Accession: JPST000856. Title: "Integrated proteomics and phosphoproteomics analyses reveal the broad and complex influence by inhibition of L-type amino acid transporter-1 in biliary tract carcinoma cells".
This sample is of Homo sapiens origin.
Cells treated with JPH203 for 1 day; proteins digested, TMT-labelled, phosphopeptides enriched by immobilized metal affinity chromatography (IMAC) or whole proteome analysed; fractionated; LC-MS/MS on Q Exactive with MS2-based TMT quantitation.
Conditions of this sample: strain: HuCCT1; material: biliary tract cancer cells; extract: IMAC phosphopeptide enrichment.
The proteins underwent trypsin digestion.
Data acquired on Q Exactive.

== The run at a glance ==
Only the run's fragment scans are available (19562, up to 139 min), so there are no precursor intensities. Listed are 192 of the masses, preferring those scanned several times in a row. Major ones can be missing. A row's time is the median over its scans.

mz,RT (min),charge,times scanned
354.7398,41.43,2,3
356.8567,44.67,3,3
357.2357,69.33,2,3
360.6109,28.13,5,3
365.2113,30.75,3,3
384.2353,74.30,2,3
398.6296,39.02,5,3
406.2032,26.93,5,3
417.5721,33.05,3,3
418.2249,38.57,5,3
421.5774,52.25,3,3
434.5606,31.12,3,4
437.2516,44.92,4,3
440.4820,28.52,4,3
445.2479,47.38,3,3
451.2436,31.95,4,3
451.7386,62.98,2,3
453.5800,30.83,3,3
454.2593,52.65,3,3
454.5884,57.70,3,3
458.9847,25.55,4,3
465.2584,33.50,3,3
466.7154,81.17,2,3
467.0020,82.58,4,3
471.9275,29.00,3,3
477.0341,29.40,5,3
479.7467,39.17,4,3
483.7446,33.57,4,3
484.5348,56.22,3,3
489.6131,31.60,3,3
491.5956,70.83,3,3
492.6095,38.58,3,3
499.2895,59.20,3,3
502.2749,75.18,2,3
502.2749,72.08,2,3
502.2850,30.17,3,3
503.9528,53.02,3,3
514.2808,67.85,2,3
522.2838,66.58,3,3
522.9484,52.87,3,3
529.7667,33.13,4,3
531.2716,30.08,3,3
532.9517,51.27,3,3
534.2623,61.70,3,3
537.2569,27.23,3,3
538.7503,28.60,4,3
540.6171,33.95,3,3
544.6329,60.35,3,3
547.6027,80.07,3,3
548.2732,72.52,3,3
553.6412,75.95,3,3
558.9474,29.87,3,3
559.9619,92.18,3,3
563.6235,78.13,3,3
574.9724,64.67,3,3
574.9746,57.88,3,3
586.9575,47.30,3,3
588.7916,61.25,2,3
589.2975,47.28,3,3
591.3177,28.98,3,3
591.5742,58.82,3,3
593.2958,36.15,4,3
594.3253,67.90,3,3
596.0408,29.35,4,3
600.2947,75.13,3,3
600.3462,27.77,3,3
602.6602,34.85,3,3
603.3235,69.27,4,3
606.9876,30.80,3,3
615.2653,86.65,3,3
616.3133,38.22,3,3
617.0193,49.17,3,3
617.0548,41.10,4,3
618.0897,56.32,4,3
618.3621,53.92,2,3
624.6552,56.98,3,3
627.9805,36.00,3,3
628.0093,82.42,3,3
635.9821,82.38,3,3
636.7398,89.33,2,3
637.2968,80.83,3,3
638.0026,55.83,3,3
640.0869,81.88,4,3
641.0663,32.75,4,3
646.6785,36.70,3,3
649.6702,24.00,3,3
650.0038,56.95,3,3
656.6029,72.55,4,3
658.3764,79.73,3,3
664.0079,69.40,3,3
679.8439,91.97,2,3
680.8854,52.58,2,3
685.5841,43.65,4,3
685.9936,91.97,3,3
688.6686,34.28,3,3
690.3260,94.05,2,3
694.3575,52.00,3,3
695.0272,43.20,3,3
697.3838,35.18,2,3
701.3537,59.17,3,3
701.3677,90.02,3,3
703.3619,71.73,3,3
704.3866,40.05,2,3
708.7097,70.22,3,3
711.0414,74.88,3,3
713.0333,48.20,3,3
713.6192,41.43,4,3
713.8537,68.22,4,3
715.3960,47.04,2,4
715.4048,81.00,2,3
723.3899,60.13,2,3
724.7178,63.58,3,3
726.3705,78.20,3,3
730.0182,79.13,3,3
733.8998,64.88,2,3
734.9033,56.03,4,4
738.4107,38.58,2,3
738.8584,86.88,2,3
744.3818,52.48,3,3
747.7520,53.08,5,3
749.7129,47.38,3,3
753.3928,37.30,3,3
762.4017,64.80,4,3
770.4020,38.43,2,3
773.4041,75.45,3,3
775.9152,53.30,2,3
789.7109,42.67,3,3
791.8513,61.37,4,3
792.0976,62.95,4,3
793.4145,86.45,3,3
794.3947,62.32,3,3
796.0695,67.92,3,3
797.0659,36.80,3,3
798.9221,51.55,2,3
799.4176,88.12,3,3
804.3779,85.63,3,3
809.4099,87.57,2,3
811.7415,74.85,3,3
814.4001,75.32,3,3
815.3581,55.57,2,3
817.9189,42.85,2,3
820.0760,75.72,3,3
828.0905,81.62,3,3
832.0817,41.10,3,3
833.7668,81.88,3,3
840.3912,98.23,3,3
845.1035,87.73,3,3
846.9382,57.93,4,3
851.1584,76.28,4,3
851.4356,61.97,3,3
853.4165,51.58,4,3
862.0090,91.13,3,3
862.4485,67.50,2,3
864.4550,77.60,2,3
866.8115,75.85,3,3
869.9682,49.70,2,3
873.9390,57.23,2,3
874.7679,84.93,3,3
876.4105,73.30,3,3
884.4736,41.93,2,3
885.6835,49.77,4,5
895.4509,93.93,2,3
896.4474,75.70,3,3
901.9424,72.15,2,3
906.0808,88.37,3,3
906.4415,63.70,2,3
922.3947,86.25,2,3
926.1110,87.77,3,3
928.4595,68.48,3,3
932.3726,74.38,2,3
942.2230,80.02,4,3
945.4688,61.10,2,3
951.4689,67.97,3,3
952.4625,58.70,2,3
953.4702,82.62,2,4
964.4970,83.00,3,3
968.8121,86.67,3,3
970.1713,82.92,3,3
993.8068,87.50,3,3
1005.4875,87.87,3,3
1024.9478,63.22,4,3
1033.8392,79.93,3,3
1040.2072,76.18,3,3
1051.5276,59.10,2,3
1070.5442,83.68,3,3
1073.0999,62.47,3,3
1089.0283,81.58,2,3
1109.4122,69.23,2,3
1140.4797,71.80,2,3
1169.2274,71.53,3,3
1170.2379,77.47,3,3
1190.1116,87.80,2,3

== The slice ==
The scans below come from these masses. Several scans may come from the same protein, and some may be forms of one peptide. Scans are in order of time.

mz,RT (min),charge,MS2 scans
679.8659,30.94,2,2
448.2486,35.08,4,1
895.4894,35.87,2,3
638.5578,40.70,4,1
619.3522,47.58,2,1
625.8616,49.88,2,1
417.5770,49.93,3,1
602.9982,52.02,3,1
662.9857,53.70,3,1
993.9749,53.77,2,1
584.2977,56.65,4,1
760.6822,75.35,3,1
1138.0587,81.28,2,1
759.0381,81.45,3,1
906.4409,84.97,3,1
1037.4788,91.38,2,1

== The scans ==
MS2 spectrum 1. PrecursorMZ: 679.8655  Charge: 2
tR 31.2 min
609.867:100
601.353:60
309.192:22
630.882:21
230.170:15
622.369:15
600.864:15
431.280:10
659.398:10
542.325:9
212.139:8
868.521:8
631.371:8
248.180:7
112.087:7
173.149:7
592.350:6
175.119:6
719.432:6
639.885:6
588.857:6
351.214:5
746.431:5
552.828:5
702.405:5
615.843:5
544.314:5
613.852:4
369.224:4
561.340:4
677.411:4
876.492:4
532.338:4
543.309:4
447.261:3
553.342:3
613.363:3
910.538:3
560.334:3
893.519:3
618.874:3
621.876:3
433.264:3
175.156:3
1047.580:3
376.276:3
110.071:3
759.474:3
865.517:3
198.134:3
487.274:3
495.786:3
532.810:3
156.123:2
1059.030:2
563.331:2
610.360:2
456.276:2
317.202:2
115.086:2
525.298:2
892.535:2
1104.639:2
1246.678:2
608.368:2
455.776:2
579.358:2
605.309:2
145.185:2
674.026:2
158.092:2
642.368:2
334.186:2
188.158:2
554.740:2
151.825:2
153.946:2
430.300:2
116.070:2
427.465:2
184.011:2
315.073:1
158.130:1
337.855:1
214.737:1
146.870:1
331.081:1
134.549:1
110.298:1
Assigned peaks: parent-H3PO4(2+) = 630.882, whole tag = 230.170, b3-H3PO4 = 542.325, imm R-NH3 = 112.087, y1 = 175.119, y6 = 719.432, y3-H2O = 351.214, y6-NH3 = 702.405, y3 = 369.224, b1 = 317.202, b6-H3PO4 = 892.535, y1-NH3 = 158.092
Candidate: [TMT6plex]-SS[Phospho]RPPRPPR
Reliability: strong
Other contenders: [TMT6plex]-S[Phospho]SRPPRPPR, very weak
The doubt is over which residue is modified.
Protein: Stabilizer of axonemal microtubules 3 (SAXO3, A0A1B0GTJ6)

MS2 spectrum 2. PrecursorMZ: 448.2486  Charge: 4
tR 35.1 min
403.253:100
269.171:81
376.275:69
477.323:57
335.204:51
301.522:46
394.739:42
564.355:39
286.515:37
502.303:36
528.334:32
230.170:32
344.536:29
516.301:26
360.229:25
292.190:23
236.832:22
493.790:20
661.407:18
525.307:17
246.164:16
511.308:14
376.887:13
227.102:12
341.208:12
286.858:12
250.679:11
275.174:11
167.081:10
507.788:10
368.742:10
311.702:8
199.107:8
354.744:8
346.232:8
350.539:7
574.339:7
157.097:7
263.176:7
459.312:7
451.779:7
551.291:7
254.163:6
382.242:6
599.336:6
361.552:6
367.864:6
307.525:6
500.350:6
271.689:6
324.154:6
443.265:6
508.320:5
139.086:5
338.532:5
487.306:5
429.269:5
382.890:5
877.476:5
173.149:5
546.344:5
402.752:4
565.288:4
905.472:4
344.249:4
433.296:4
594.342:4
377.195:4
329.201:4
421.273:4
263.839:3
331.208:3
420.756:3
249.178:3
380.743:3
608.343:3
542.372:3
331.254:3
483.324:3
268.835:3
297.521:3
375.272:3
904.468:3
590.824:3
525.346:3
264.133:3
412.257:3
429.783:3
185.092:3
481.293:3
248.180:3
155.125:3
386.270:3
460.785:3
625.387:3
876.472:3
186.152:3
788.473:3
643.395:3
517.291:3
Assigned peaks: b5-H3PO4(2+) = 403.253, y1 = 376.275, y2 = 477.323, y3 = 564.355, whole tag = 230.170, b7-H3PO4(2+) = 516.301, b4-NH3(2+) = 360.229, y4 = 661.407, b4(3+) = 246.164, b4(2+) = 368.742, b3-NH3(2+) = 311.702, b2-NH3(2+) = 263.176, y2-H2O = 459.312, b6-H3PO4(2+) = 451.779, b2(2+) = 271.689, internal PEP = 324.154, y3-H2O = 546.344, b7(2+) = 565.288, b7(3+) = 377.195, y4(2+) = 331.208, b9-H3PO4(2+) = 608.343, b2 = 542.372, b2-NH3 = 525.346, b1 = 386.270, y4-H2O = 643.395
Candidate: [TMT6plex]-RRPPS[Phospho]PEPSTK[TMT6plex]
Reliability: very strong
Protein: Spectrin beta chain, non-erythrocytic 1 (SPTBN1, Q01082)

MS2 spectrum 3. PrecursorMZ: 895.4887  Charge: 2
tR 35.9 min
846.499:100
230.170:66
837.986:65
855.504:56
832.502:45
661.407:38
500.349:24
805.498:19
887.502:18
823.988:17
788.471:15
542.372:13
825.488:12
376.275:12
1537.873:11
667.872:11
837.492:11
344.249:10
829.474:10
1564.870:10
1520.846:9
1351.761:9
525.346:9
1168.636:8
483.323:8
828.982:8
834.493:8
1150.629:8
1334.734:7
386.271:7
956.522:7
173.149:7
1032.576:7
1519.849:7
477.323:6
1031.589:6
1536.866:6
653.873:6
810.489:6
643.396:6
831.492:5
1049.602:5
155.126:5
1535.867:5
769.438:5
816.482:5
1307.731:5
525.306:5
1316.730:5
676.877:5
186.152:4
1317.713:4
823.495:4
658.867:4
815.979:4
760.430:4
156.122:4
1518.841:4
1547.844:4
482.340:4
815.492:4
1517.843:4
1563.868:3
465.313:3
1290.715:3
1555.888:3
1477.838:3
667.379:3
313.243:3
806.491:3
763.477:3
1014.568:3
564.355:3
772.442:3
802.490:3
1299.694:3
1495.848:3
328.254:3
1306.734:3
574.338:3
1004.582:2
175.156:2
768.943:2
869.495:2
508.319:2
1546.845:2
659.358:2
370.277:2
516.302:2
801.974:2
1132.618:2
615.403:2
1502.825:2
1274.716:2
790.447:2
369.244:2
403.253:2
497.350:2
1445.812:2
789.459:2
Same neutral mass as scan 2, at another charge. Recurring here: scan 2's b1, b2, y1, y2, y3 and y4.
Assigned peaks: parent-H3PO4(2+) = 846.499, whole tag = 230.170, y4 = 661.407, b5-H3PO4 = 805.498, y6 = 887.502, b2 = 542.372, y1 = 376.275, b2-NH3 = 525.346, y9-H3PO4 = 1150.629, b1 = 386.271, y7-H3PO4 = 956.522, y2 = 477.323, b7-H3PO4 = 1031.589, y10-H3PO4(2+) = 653.873, y4-H2O = 643.396, b10-H3PO4 = 1316.730, b10-H3PO4(2+) = 658.867, y3 = 564.355, y5-H2O = 772.442, y10-H3PO4 = 1306.734, y6-H2O = 869.495, b7-H3PO4(2+) = 516.302, y5 = 790.447, b5-H3PO4(2+) = 403.253
Candidate: [TMT6plex]-RRPPS[Phospho]PEPSTK[TMT6plex]
Reliability: very strong
Protein: Spectrin beta chain, non-erythrocytic 1 (SPTBN1, Q01082)

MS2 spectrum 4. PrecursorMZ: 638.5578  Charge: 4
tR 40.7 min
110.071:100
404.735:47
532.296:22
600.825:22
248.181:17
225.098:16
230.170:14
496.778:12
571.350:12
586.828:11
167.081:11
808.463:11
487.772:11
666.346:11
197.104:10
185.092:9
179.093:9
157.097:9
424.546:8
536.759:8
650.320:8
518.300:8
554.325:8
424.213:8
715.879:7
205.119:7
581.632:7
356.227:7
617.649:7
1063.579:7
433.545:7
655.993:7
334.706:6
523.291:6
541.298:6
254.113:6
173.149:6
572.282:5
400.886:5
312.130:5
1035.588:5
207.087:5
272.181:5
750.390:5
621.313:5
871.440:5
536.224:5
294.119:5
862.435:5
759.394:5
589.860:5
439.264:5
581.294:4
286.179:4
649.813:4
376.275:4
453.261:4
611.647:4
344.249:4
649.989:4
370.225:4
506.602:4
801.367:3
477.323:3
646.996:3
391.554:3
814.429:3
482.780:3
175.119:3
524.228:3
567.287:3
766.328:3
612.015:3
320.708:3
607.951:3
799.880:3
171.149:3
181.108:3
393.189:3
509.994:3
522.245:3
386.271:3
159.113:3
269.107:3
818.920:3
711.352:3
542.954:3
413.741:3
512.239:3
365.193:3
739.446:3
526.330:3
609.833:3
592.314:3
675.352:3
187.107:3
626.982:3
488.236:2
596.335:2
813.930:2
Assigned peaks: imm H = 110.071, b6-H3PO4(2+) = 404.735, b9-H3PO4(2+) = 532.296, b10-H3PO4(2+) = 600.825, internal SH = 225.098, whole tag = 230.170, b8-H3PO4(2+) = 496.778, b3 = 571.350, internal PS-H2O = 167.081, b6-H3PO4 = 808.463, b11-H3PO4(2+) = 666.346, internal SH-CO = 197.104, internal PS = 185.092, internal PS-CO = 157.097, b8-H2O(2+) = 536.759, b3-NH3 = 554.325, b12-H3PO4(2+) = 715.879, y2 = 205.119, b9-H3PO4 = 1063.579, b10(3+) = 433.545, b4(2+) = 334.706, b9-H2O(2+) = 572.282, internal SHS = 312.130, internal SH-H2O = 207.087, b15-H3PO4(2+) = 871.440, internal SHS-H2O = 294.119, b13-H3PO4(2+) = 759.394, b3(2+) = 286.179, b10(2+) = 649.813, b7-H3PO4(2+) = 453.261, b5(2+) = 370.225, internal PSAHM = 524.228, b13-NH3(2+) = 799.880, internal PSAH = 393.189, b1 = 386.271, internal HM = 269.107, b5 = 739.446, y2-H2O = 187.107
Candidate: [TMT6plex]-RGQPAS[Phospho]PSAHMVSHSHSPSVVS
Reliability: very strong
Protein: Transcription cofactor vestigial-like protein 4 (VGLL4, Q14135)

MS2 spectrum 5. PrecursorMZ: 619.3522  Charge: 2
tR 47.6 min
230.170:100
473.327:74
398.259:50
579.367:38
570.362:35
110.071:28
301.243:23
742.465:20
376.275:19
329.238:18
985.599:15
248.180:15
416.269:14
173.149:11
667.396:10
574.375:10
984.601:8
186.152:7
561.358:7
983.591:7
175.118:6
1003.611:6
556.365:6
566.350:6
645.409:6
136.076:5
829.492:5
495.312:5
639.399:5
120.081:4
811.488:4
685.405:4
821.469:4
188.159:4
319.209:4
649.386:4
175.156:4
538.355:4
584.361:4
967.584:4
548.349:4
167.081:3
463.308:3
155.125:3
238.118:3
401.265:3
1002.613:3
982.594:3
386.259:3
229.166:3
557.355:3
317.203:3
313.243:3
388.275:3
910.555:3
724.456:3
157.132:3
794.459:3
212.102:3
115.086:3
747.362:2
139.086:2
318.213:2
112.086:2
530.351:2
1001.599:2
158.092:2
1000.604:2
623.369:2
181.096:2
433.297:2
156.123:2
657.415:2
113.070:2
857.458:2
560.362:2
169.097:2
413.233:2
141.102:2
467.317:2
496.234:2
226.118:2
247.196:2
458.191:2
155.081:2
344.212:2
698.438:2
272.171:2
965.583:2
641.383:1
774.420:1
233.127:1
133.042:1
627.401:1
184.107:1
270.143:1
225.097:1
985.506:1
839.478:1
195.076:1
Assigned peaks: whole tag = 230.170, y2 = 473.327, b2-H3PO4 = 398.259, parent-H3PO4(2+) = 570.362, a1 = 301.243, y5 = 742.465, y1 = 376.275, b1 = 329.238, b5-H3PO4 = 667.396, y3 = 574.375, y3-H2O = 556.365, b4-H3PO4 = 566.350, y4 = 645.409, b3-H3PO4 = 495.312, y6-H3PO4 = 811.488, y5-H2O = 724.456, b5-H2O = 747.362, internal PA = 169.097, internal PA-CO = 141.102, b2 = 496.234, y4-H2O = 627.401, internal PAT = 270.143
Candidate: [TMT6plex]-VS[Phospho]PATPK[TMT6plex]
Reliability: very strong
Protein: Probable fibrosin-1 (FBRS, Q9HAH7)

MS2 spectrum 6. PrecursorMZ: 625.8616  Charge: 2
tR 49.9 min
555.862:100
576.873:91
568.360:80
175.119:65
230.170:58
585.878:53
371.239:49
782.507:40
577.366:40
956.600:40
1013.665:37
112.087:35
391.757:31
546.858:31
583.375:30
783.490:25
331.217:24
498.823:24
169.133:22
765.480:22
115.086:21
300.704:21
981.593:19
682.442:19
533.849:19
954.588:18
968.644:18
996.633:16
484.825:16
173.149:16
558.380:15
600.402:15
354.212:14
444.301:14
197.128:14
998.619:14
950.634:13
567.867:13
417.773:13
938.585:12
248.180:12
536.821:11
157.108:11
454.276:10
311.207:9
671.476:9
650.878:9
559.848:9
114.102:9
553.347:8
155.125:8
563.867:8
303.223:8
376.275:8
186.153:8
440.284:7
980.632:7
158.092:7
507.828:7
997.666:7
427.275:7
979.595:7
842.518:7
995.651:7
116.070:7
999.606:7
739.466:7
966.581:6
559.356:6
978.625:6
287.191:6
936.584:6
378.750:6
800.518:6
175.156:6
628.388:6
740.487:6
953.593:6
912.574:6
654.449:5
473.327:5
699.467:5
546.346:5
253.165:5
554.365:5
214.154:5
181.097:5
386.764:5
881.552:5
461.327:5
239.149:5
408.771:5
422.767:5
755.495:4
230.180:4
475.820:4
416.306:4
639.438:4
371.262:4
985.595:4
Assigned peaks: parent-H3PO4(2+) = 576.873, y1 = 175.119, whole tag = 230.170, y3 = 371.239, b5-H3PO4 = 782.507, imm R-NH3 = 112.087, b5-H3PO4(2+) = 391.757, b3-NH3 = 583.375, b1 = 331.217, b4-NH3 = 682.442, b3 = 600.402, y3-NH3 = 354.212, b2 = 444.301, y1-H2O = 157.108, y4-H3PO4 = 454.276, a4 = 671.476, y5-H3PO4 = 553.347, a1 = 303.223, b6-H3PO4(2+) = 440.284, y1-NH3 = 158.092, b7-H3PO4 = 978.625, b4 = 699.467, a2 = 416.306
Candidate: [TMT6plex]-TIRVT[Phospho]PVR
Reliability: very strong
Protein: E3 ubiquitin-protein ligase RNF26 (RNF26, Q9BY78)

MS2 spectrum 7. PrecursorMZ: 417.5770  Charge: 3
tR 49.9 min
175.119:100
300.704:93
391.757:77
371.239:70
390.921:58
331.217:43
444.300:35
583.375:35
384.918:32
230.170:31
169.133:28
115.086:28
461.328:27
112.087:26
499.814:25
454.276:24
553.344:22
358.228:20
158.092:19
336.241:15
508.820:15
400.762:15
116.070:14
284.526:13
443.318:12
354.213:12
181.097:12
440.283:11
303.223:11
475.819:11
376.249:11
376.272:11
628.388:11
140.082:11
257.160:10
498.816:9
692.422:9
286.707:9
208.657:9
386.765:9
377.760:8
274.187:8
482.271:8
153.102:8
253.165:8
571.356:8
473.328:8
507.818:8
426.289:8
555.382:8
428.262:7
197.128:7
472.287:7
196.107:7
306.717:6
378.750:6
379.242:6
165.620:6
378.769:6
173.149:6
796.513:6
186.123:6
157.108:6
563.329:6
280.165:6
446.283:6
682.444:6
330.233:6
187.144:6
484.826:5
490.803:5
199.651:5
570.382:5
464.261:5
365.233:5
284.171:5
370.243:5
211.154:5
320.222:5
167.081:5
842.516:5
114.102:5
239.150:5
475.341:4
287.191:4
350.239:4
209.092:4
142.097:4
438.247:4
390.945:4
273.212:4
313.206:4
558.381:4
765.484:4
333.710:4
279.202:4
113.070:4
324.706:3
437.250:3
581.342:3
The same neutral mass as scan 6, at another charge and at about the same time. Recurring here: that scan's b1, b2, y1 and y3.
Assigned peaks: y1 = 175.119, b3(2+) = 300.704, b5-H3PO4(2+) = 391.757, y3 = 371.239, b1 = 331.217, b2 = 444.300, b3-NH3 = 583.375, parent-H3PO4(3+) = 384.918, whole tag = 230.170, internal PV-CO = 169.133, imm R-NH3 = 112.087, y4-H3PO4 = 454.276, y5-H3PO4 = 553.344, y1-NH3 = 158.092, y3-NH3 = 354.213, b6-H3PO4(2+) = 440.283, a1 = 303.223, y2-NH3 = 257.160, y2 = 274.187, b2-H2O = 426.289, internal PV = 197.128, y3(2+) = 186.123, y1-H2O = 157.108, b4-NH3 = 682.444, b4(2+) = 350.239
Candidate: [TMT6plex]-TIRVT[Phospho]PVR
Reliability: very strong
Protein: E3 ubiquitin-protein ligase RNF26 (RNF26, Q9BY78)

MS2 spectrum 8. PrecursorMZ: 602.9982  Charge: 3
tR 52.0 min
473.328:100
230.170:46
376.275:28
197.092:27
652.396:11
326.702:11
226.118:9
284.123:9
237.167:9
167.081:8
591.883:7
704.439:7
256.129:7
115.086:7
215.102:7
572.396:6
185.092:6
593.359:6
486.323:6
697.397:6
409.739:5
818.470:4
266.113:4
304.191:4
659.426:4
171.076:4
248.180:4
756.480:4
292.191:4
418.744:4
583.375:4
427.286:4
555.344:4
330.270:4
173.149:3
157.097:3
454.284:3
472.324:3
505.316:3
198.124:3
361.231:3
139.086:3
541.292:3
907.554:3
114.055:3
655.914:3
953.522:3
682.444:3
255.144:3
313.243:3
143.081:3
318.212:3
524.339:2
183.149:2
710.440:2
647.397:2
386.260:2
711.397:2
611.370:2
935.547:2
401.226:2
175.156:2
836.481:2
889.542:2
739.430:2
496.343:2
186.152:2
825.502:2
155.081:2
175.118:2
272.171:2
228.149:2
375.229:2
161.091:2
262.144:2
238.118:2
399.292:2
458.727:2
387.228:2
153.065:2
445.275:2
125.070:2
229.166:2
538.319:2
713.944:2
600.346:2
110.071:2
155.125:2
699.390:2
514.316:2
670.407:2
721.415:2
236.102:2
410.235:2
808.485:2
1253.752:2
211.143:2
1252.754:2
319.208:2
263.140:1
Assigned peaks: y2 = 473.328, whole tag = 230.170, y1 = 376.275, b2-H2O = 197.092, internal PQ = 226.118, b3-H2O = 284.123, y2(2+) = 237.167, internal SP-H2O = 167.081, y7-H3PO4(2+) = 591.883, y9-H3PO4(2+) = 704.439, b2 = 215.102, y3 = 572.396, internal SP = 185.092, internal QK[TMT6plex] = 486.323, y4 = 659.426, y5 = 756.480, internal PQK[TMT6plex] = 583.375, internal SP-CO = 157.097, internal PQ-CO = 198.124, b1 = 114.055, y8-H3PO4(2+) = 655.914, b7-H3PO4 = 953.522, y6-H3PO4 = 825.502, internal SPQK[TMT6plex] = 670.407
Candidate: [Acetyl]-ATSPQK[TMT6plex]S[Phospho]PSVPK[TMT6plex]
Reliability: very strong
Protein: Alpha-parvin (PARVA, Q9NVD7)

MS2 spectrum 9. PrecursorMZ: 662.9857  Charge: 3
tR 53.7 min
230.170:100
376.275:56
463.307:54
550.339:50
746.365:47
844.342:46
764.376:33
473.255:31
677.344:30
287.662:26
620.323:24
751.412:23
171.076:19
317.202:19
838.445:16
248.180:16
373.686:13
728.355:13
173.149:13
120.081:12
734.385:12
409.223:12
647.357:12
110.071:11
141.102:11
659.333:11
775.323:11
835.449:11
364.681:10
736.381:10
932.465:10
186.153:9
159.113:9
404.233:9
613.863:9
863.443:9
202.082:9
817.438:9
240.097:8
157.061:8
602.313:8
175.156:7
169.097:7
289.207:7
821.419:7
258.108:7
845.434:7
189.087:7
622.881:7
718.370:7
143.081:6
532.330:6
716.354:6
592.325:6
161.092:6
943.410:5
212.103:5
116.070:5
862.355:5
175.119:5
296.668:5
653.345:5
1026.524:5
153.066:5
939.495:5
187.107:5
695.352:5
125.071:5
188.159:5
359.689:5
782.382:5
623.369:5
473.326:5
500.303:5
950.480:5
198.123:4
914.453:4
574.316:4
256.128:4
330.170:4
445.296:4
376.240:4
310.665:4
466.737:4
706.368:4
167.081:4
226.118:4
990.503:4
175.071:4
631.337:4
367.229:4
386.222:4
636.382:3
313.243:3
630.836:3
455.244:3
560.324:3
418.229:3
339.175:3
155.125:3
Assigned peaks: whole tag = 230.170, y1 = 376.275, y2 = 463.307, y3 = 550.339, b6-H2O = 844.342, b6-H3PO4 = 764.376, b3-H3PO4 = 473.255, b5-H3PO4 = 677.344, b4-H3PO4 = 620.323, y5 = 751.412, internal ST-H2O = 171.076, b1 = 317.202, y6 = 838.445, imm F = 120.081, y5-NH3 = 734.385, y4-NH3 = 647.357, b5 = 775.323, internal SV-CO = 159.113, b2 = 404.233, b7-H3PO4 = 863.443, internal SN = 202.082, internal SS-H2O = 157.061, internal SV-H2O = 169.097, a1 = 289.207, y6-NH3 = 821.419, internal ST = 189.087, y3-H2O = 532.330, internal ST-CO = 161.092, b7-H2O = 943.410, b6 = 862.355, y8 = 1026.524, y7 = 939.495, internal SV = 187.107, b8-H3PO4 = 950.480, y2-H2O = 445.296, a2 = 376.240, internal SS = 175.071, b2-H2O = 386.222
Candidate: [TMT6plex]-SSS[Phospho]FGSVSTSSNSSK[TMT6plex]
Reliability: strong
Protein: Sorting nexin-16 (SNX16, P57768)

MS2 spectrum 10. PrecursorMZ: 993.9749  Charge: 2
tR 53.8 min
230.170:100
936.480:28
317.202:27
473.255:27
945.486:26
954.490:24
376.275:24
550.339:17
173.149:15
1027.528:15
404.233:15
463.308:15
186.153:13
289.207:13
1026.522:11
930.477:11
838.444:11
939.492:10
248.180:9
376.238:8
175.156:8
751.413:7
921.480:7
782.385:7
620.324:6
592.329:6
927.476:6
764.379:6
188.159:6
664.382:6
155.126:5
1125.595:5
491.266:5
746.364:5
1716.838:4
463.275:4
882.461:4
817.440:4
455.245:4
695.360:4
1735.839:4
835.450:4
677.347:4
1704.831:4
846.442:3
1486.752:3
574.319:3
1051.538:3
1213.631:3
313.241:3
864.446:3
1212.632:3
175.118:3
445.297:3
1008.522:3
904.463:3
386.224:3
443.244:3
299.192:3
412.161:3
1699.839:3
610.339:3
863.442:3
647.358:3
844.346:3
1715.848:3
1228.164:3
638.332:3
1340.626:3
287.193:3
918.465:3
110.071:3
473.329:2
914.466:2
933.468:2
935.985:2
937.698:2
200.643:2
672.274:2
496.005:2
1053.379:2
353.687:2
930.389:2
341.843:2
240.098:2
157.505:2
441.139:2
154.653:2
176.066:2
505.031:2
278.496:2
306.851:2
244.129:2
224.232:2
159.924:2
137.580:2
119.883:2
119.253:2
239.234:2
The same neutral mass as scan 9, at another charge and at about the same time. A modification may sit on another residue here, which would move the fragments between the two sites. Shared peaks include scan 9's b2, y1, y2, y3, y5, y6, y7 and y8.
Assigned peaks: whole tag = 230.170, b1 = 317.202, b3-H2O = 473.255, y1 = 376.275, y3 = 550.339, b2 = 404.233, y2 = 463.308, a1 = 289.207, y8 = 1026.522, y6 = 838.444, y7 = 939.492, a2 = 376.238, y5 = 751.413, y7-H2O = 921.480, b4-H2O = 620.324, b6-H3PO4 = 764.379, y4 = 664.382, y9 = 1125.595, b3 = 491.266, a3 = 463.275, b5 = 695.360, b5-H2O = 677.347, y2-H2O = 445.297, y8-H2O = 1008.522, b2-H2O = 386.224, a4 = 610.339, b7-H3PO4 = 863.442, y4-NH3 = 647.358, b6-H2O = 844.346, b4 = 638.332
Candidate: [TMT6plex]-SSSFGS[Phospho]VSTSSNSSK[TMT6plex]
Reliability: strong
Protein: Sorting nexin-16 (SNX16, P57768)

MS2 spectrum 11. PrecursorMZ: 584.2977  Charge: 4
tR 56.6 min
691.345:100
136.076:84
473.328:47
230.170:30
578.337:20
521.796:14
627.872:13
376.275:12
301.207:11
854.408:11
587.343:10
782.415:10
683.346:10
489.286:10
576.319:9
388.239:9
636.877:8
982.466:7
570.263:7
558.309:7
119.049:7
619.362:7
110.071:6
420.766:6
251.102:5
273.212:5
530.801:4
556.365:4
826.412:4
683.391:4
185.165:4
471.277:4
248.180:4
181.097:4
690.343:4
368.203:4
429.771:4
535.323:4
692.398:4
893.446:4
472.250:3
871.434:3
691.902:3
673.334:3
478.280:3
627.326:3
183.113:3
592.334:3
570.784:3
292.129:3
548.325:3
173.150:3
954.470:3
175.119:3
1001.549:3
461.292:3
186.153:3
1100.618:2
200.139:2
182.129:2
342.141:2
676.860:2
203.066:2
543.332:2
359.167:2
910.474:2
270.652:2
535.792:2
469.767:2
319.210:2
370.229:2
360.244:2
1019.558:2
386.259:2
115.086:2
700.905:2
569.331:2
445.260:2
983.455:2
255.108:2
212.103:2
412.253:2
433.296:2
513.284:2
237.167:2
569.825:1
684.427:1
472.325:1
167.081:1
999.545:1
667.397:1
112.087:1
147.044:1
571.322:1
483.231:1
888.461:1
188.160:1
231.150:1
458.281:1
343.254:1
Assigned peaks: b5 = 691.345, imm Y = 136.076, y2 = 473.328, whole tag = 230.170, y8-H3PO4(2+) = 578.337, y7-H3PO4(2+) = 521.796, y9-H3PO4(2+) = 627.872, y1 = 376.275, b1 = 301.207, b6 = 854.408, b3 = 489.286, b4 = 576.319, b2 = 388.239, b7 = 982.466, b4-H2O = 558.309, y5-H3PO4(2+) = 420.766, a1 = 273.212, y3-H3PO4 = 556.365, a6 = 826.412, b3-H2O = 471.277, y10-H3PO4(2+) M+1 = 692.398, internal ISDR = 472.250, y10-H3PO4(2+) = 691.902, b5-H2O = 673.334, y6-H3PO4(2+) = 478.280, y8(2+) = 627.326, y7(2+) = 570.784, internal YQ = 292.129, a4 = 548.325, a7 = 954.470, a3 = 461.292, y9(2+) = 676.860, internal SD = 203.066, internal SDR = 359.167, b2-H2O = 370.229, a2 = 360.244, y2(2+) = 237.167, y4-H3PO4 = 684.427, imm R-NH3 = 112.087
Candidate: [TMT6plex]-ASTSDYQVISDRQT[Phospho]PK[TMT6plex]
Reliability: very strong
Protein: Nucleoporin NUP35 (NUP35, Q8NFH5)

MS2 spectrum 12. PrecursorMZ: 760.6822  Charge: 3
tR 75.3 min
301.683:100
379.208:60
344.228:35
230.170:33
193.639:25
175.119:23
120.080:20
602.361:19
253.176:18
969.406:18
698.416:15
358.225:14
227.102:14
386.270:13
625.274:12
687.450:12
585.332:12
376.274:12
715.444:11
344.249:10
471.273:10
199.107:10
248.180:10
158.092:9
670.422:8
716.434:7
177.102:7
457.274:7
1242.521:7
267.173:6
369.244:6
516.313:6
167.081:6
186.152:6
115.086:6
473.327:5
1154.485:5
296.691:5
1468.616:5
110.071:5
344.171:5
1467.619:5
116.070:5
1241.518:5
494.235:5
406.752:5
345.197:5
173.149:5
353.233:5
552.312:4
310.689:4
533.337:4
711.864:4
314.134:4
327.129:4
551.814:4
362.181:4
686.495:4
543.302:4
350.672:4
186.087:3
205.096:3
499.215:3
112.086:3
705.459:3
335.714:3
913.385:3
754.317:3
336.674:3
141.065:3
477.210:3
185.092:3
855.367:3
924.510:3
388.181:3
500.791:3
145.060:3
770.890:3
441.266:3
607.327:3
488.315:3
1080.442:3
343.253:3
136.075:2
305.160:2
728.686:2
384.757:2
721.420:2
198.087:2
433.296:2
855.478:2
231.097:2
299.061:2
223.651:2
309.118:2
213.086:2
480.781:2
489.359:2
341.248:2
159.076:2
Assigned peaks: b3-H3PO4(2+) = 301.683, y3 = 379.208, whole tag = 230.170, b1(2+) = 193.639, y1 = 175.119, imm F = 120.080, b3-H3PO4 = 602.361, y9 = 969.406, b4-H3PO4(2+) = 358.225, internal PE = 227.102, b1 = 386.270, y5 = 625.274, b4-H3PO4 = 715.444, b6-H3PO4(2+) = 471.273, internal PE-CO = 199.107, y1-NH3 = 158.092, internal GF-CO = 177.102, y12 M+1 = 1242.521, b2(2+) = 267.173, b2-NH3 = 516.313, y11 = 1154.485, y14 M+1 = 1468.616, y14 = 1467.619, y12 = 1241.518, y4 = 494.235, b5-H3PO4(2+) = 406.752, b2 = 533.337, internal PES = 314.134, y3-NH3 = 362.181, b8-H3PO4(2+) = 543.302, b3(2+) = 350.672, internal GQ = 186.087, internal GF = 205.096, internal PESGQ = 499.215, imm R-NH3 = 112.086, y6 = 754.317, internal GT-H2O = 141.065, y4-NH3 = 477.210, y7 = 855.367, internal SG = 145.060, b9-H3PO4(2+) = 607.327, y10-NH3 = 1080.442, y2-NH3 = 305.160, internal TE = 231.097, internal TE-H2O = 213.086, internal GT = 159.076
Candidate: [TMT6plex]-RFS[Phospho]IPESGQGGTEMDGFR
Reliability: very strong
Protein: Receptor-interacting serine/threonine-protein kinase 3 (RIPK3, Q9Y572)

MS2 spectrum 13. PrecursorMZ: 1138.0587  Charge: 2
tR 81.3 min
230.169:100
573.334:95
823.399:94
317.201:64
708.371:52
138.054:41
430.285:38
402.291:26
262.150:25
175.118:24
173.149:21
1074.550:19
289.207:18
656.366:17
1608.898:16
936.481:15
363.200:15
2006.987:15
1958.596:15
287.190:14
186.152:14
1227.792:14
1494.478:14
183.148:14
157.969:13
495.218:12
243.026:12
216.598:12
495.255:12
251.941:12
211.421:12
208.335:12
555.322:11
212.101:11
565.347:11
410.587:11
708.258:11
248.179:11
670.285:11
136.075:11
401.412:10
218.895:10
Assigned peaks: whole tag = 230.169, y5 = 573.334, b5 = 823.399, b1 = 317.201, b4 = 708.371, b2 = 430.285, a2 = 402.291, y2 = 262.150, y1 = 175.118, a1 = 289.207, y6-H3PO4 = 656.366, b6 = 936.481, y3 = 363.200, y5-H2O = 555.322, a3 = 565.347, imm Y = 136.075
Candidate: [TMT6plex]-SIYDDISSPGLGST[Phospho]PLTSR
Reliability: moderate
Other contenders: [TMT6plex]-SIYDDISS[Phospho]PGLGSTPLTSR, very weak; [TMT6plex]-SIYDDIS[Phospho]SPGLGSTPLTSR, very weak
The doubt is over which residue is modified.
Protein: Nucleoporin NUP35 (NUP35, Q8NFH5)

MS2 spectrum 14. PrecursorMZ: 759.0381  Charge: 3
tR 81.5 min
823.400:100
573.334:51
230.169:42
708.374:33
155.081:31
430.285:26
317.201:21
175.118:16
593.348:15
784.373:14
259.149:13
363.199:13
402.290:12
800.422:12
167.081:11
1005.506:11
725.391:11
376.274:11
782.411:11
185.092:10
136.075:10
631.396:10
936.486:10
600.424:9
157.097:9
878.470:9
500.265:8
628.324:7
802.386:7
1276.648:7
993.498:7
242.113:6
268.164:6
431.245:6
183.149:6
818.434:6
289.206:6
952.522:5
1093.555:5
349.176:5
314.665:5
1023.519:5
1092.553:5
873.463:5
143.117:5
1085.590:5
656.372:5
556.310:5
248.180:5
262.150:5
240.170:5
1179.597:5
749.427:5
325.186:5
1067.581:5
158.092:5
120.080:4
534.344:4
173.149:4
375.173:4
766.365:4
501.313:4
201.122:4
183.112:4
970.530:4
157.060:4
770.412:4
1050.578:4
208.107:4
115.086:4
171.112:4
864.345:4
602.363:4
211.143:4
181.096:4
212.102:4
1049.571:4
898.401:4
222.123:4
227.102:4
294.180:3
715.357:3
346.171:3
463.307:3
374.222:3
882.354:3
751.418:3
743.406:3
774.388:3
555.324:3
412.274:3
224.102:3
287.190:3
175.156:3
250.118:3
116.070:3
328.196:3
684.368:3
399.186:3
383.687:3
Assigned peaks: b5 = 823.400, y5 = 573.334, whole tag = 230.169, b4 = 708.374, internal PG = 155.081, b2 = 430.285, b1 = 317.201, y1 = 175.118, b3 = 593.348, y15(2+) = 784.373, y3 = 363.199, a2 = 402.290, y8-H3PO4 = 800.422, internal SP-H2O = 167.081, b7-H2O = 1005.506, internal SP = 185.092, imm Y = 136.075, b6 = 936.486, internal SP-CO = 157.097, internal SPG = 242.113, internal PGL = 268.164, internal PL-CO = 183.149, a1 = 289.206, b7 = 1023.519, internal GL-CO = 143.117, y6-H3PO4 = 656.372, y5-NH3 = 556.310, y2 = 262.150, internal PGLG = 325.186, y11-H3PO4 = 1067.581, y1-NH3 = 158.092, internal IS = 201.122, internal IS-H2O = 183.112, y10-H3PO4 = 970.530, internal GL = 171.112, internal PL = 211.143, y8 = 898.401, y3-NH3 = 346.171, y7-H3PO4 = 743.406, y5-H2O = 555.324, b2-H2O = 412.274, internal SPG-H2O = 224.102
Candidate: [TMT6plex]-SIYDDISSPGLGST[Phospho]PLTSR
Reliability: moderate
Other contenders: [TMT6plex]-SIYDDISS[Phospho]PGLGSTPLTSR, very weak
The doubt is over which residue is modified.
Protein: Nucleoporin NUP35 (NUP35, Q8NFH5)

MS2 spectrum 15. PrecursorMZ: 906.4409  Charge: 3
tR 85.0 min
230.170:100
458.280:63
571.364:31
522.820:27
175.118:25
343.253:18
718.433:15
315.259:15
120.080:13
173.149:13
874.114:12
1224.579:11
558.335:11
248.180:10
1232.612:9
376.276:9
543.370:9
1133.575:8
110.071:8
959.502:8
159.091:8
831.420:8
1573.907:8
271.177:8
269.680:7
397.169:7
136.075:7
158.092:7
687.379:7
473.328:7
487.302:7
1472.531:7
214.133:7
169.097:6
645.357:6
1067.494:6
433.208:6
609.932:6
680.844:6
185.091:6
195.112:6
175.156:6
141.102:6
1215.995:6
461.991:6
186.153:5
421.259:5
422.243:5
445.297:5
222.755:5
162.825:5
Assigned peaks: whole tag = 230.170, b2 = 458.280, b3 = 571.364, y7(2+) = 522.820, y1 = 175.118, b1 = 343.253, b4 = 718.433, a1 = 315.259, imm F = 120.080, y5 = 558.335, a3 = 543.370, b7-H3PO4 = 959.502, y2-NH3 = 271.177, y1-NH3 = 158.092, y6 = 687.379, y4 = 487.302, internal DLFG = 433.208
Candidate: [TMT6plex]-IDLFGS[Phospho]DNEEEDK[TMT6plex]EAAQLR
Reliability: very strong
Protein: Elongation factor 1-delta (EEF1D, P29692)

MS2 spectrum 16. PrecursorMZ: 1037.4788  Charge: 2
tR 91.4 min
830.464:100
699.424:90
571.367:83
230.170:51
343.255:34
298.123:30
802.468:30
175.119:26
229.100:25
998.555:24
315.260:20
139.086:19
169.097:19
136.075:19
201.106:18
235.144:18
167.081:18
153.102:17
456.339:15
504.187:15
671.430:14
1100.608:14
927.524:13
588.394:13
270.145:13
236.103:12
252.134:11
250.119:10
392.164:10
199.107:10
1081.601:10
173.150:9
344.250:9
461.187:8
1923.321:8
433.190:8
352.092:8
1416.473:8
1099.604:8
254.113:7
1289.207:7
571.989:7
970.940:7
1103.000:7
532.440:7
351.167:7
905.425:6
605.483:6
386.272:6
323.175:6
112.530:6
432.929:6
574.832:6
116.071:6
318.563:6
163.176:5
Assigned peaks: b5 = 830.464, b4 = 699.424, b3 = 571.367, whole tag = 230.170, b1 = 343.255, a5 = 802.468, internal MP = 229.100, b7 = 998.555, a1 = 315.260, internal PA = 169.097, imm Y = 136.075, internal MP-CO = 201.106, b2 = 456.339, a4 = 671.430, b6 = 927.524, internal PAT = 270.145, internal PAT-H2O = 252.134, internal PMY = 392.164, internal TP = 199.107, b8-H2O = 1081.601, internal PSS[Phospho] = 352.092, b8 = 1099.604
Candidate: [TMT6plex]-ILDQMPATPSS[Phospho]PMYVD
Reliability: moderate
Other contenders: [TMT6plex]-ILDQMPATPS[Phospho]SPMYVD, very weak
The doubt is over which residue is modified.
Protein: Dual specificity mitogen-activated protein kinase kinase 4 (MAP2K4, P45985)

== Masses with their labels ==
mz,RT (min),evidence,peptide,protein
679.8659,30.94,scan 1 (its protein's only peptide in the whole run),[TMT6plex]-SS[Phospho]RPPRPPR (site uncertain),SAXO3 (rests on one peptide)
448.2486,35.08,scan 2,[TMT6plex]-RRPPS[Phospho]PEPSTK[TMT6plex],SPTBN1
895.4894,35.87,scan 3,[TMT6plex]-RRPPS[Phospho]PEPSTK[TMT6plex],SPTBN1
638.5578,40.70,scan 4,[TMT6plex]-RGQPAS[Phospho]PSAHMVSHSHSPSVVS,VGLL4
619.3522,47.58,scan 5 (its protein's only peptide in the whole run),[TMT6plex]-VS[Phospho]PATPK[TMT6plex],FBRS (rests on one peptide)
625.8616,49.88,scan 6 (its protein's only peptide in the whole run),[TMT6plex]-TIRVT[Phospho]PVR,RNF26 (rests on one peptide)
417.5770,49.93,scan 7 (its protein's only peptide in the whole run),[TMT6plex]-TIRVT[Phospho]PVR,RNF26 (rests on one peptide)
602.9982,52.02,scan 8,[Acetyl]-ATSPQK[TMT6plex]S[Phospho]PSVPK[TMT6plex],PARVA
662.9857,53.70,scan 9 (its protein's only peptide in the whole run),[TMT6plex]-SSS[Phospho]FGSVSTSSNSSK[TMT6plex],SNX16 (rests on one peptide)
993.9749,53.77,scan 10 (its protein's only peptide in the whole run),[TMT6plex]-SSSFGS[Phospho]VSTSSNSSK[TMT6plex],SNX16 (rests on one peptide)
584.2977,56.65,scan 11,[TMT6plex]-ASTSDYQVISDRQT[Phospho]PK[TMT6plex],NUP35
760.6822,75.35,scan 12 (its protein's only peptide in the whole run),[TMT6plex]-RFS[Phospho]IPESGQGGTEMDGFR,RIPK3 (rests on one peptide)
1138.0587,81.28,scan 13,[TMT6plex]-SIYDDISSPGLGST[Phospho]PLTSR (site uncertain),NUP35
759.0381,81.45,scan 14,[TMT6plex]-SIYDDISSPGLGST[Phospho]PLTSR (site uncertain),NUP35
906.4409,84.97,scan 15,[TMT6plex]-IDLFGS[Phospho]DNEEEDK[TMT6plex]EAAQLR,EEF1D
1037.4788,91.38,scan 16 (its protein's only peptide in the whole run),[TMT6plex]-ILDQMPATPSS[Phospho]PMYVD (site uncertain),MAP2K4 (rests on one peptide)

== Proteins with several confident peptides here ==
- Scans 11, 13 and 14: 2 peptides of Nucleoporin NUP35 (NUP35, Q8NFH5). These scans cover residues 93-111 and 295-310 of its 326 residues.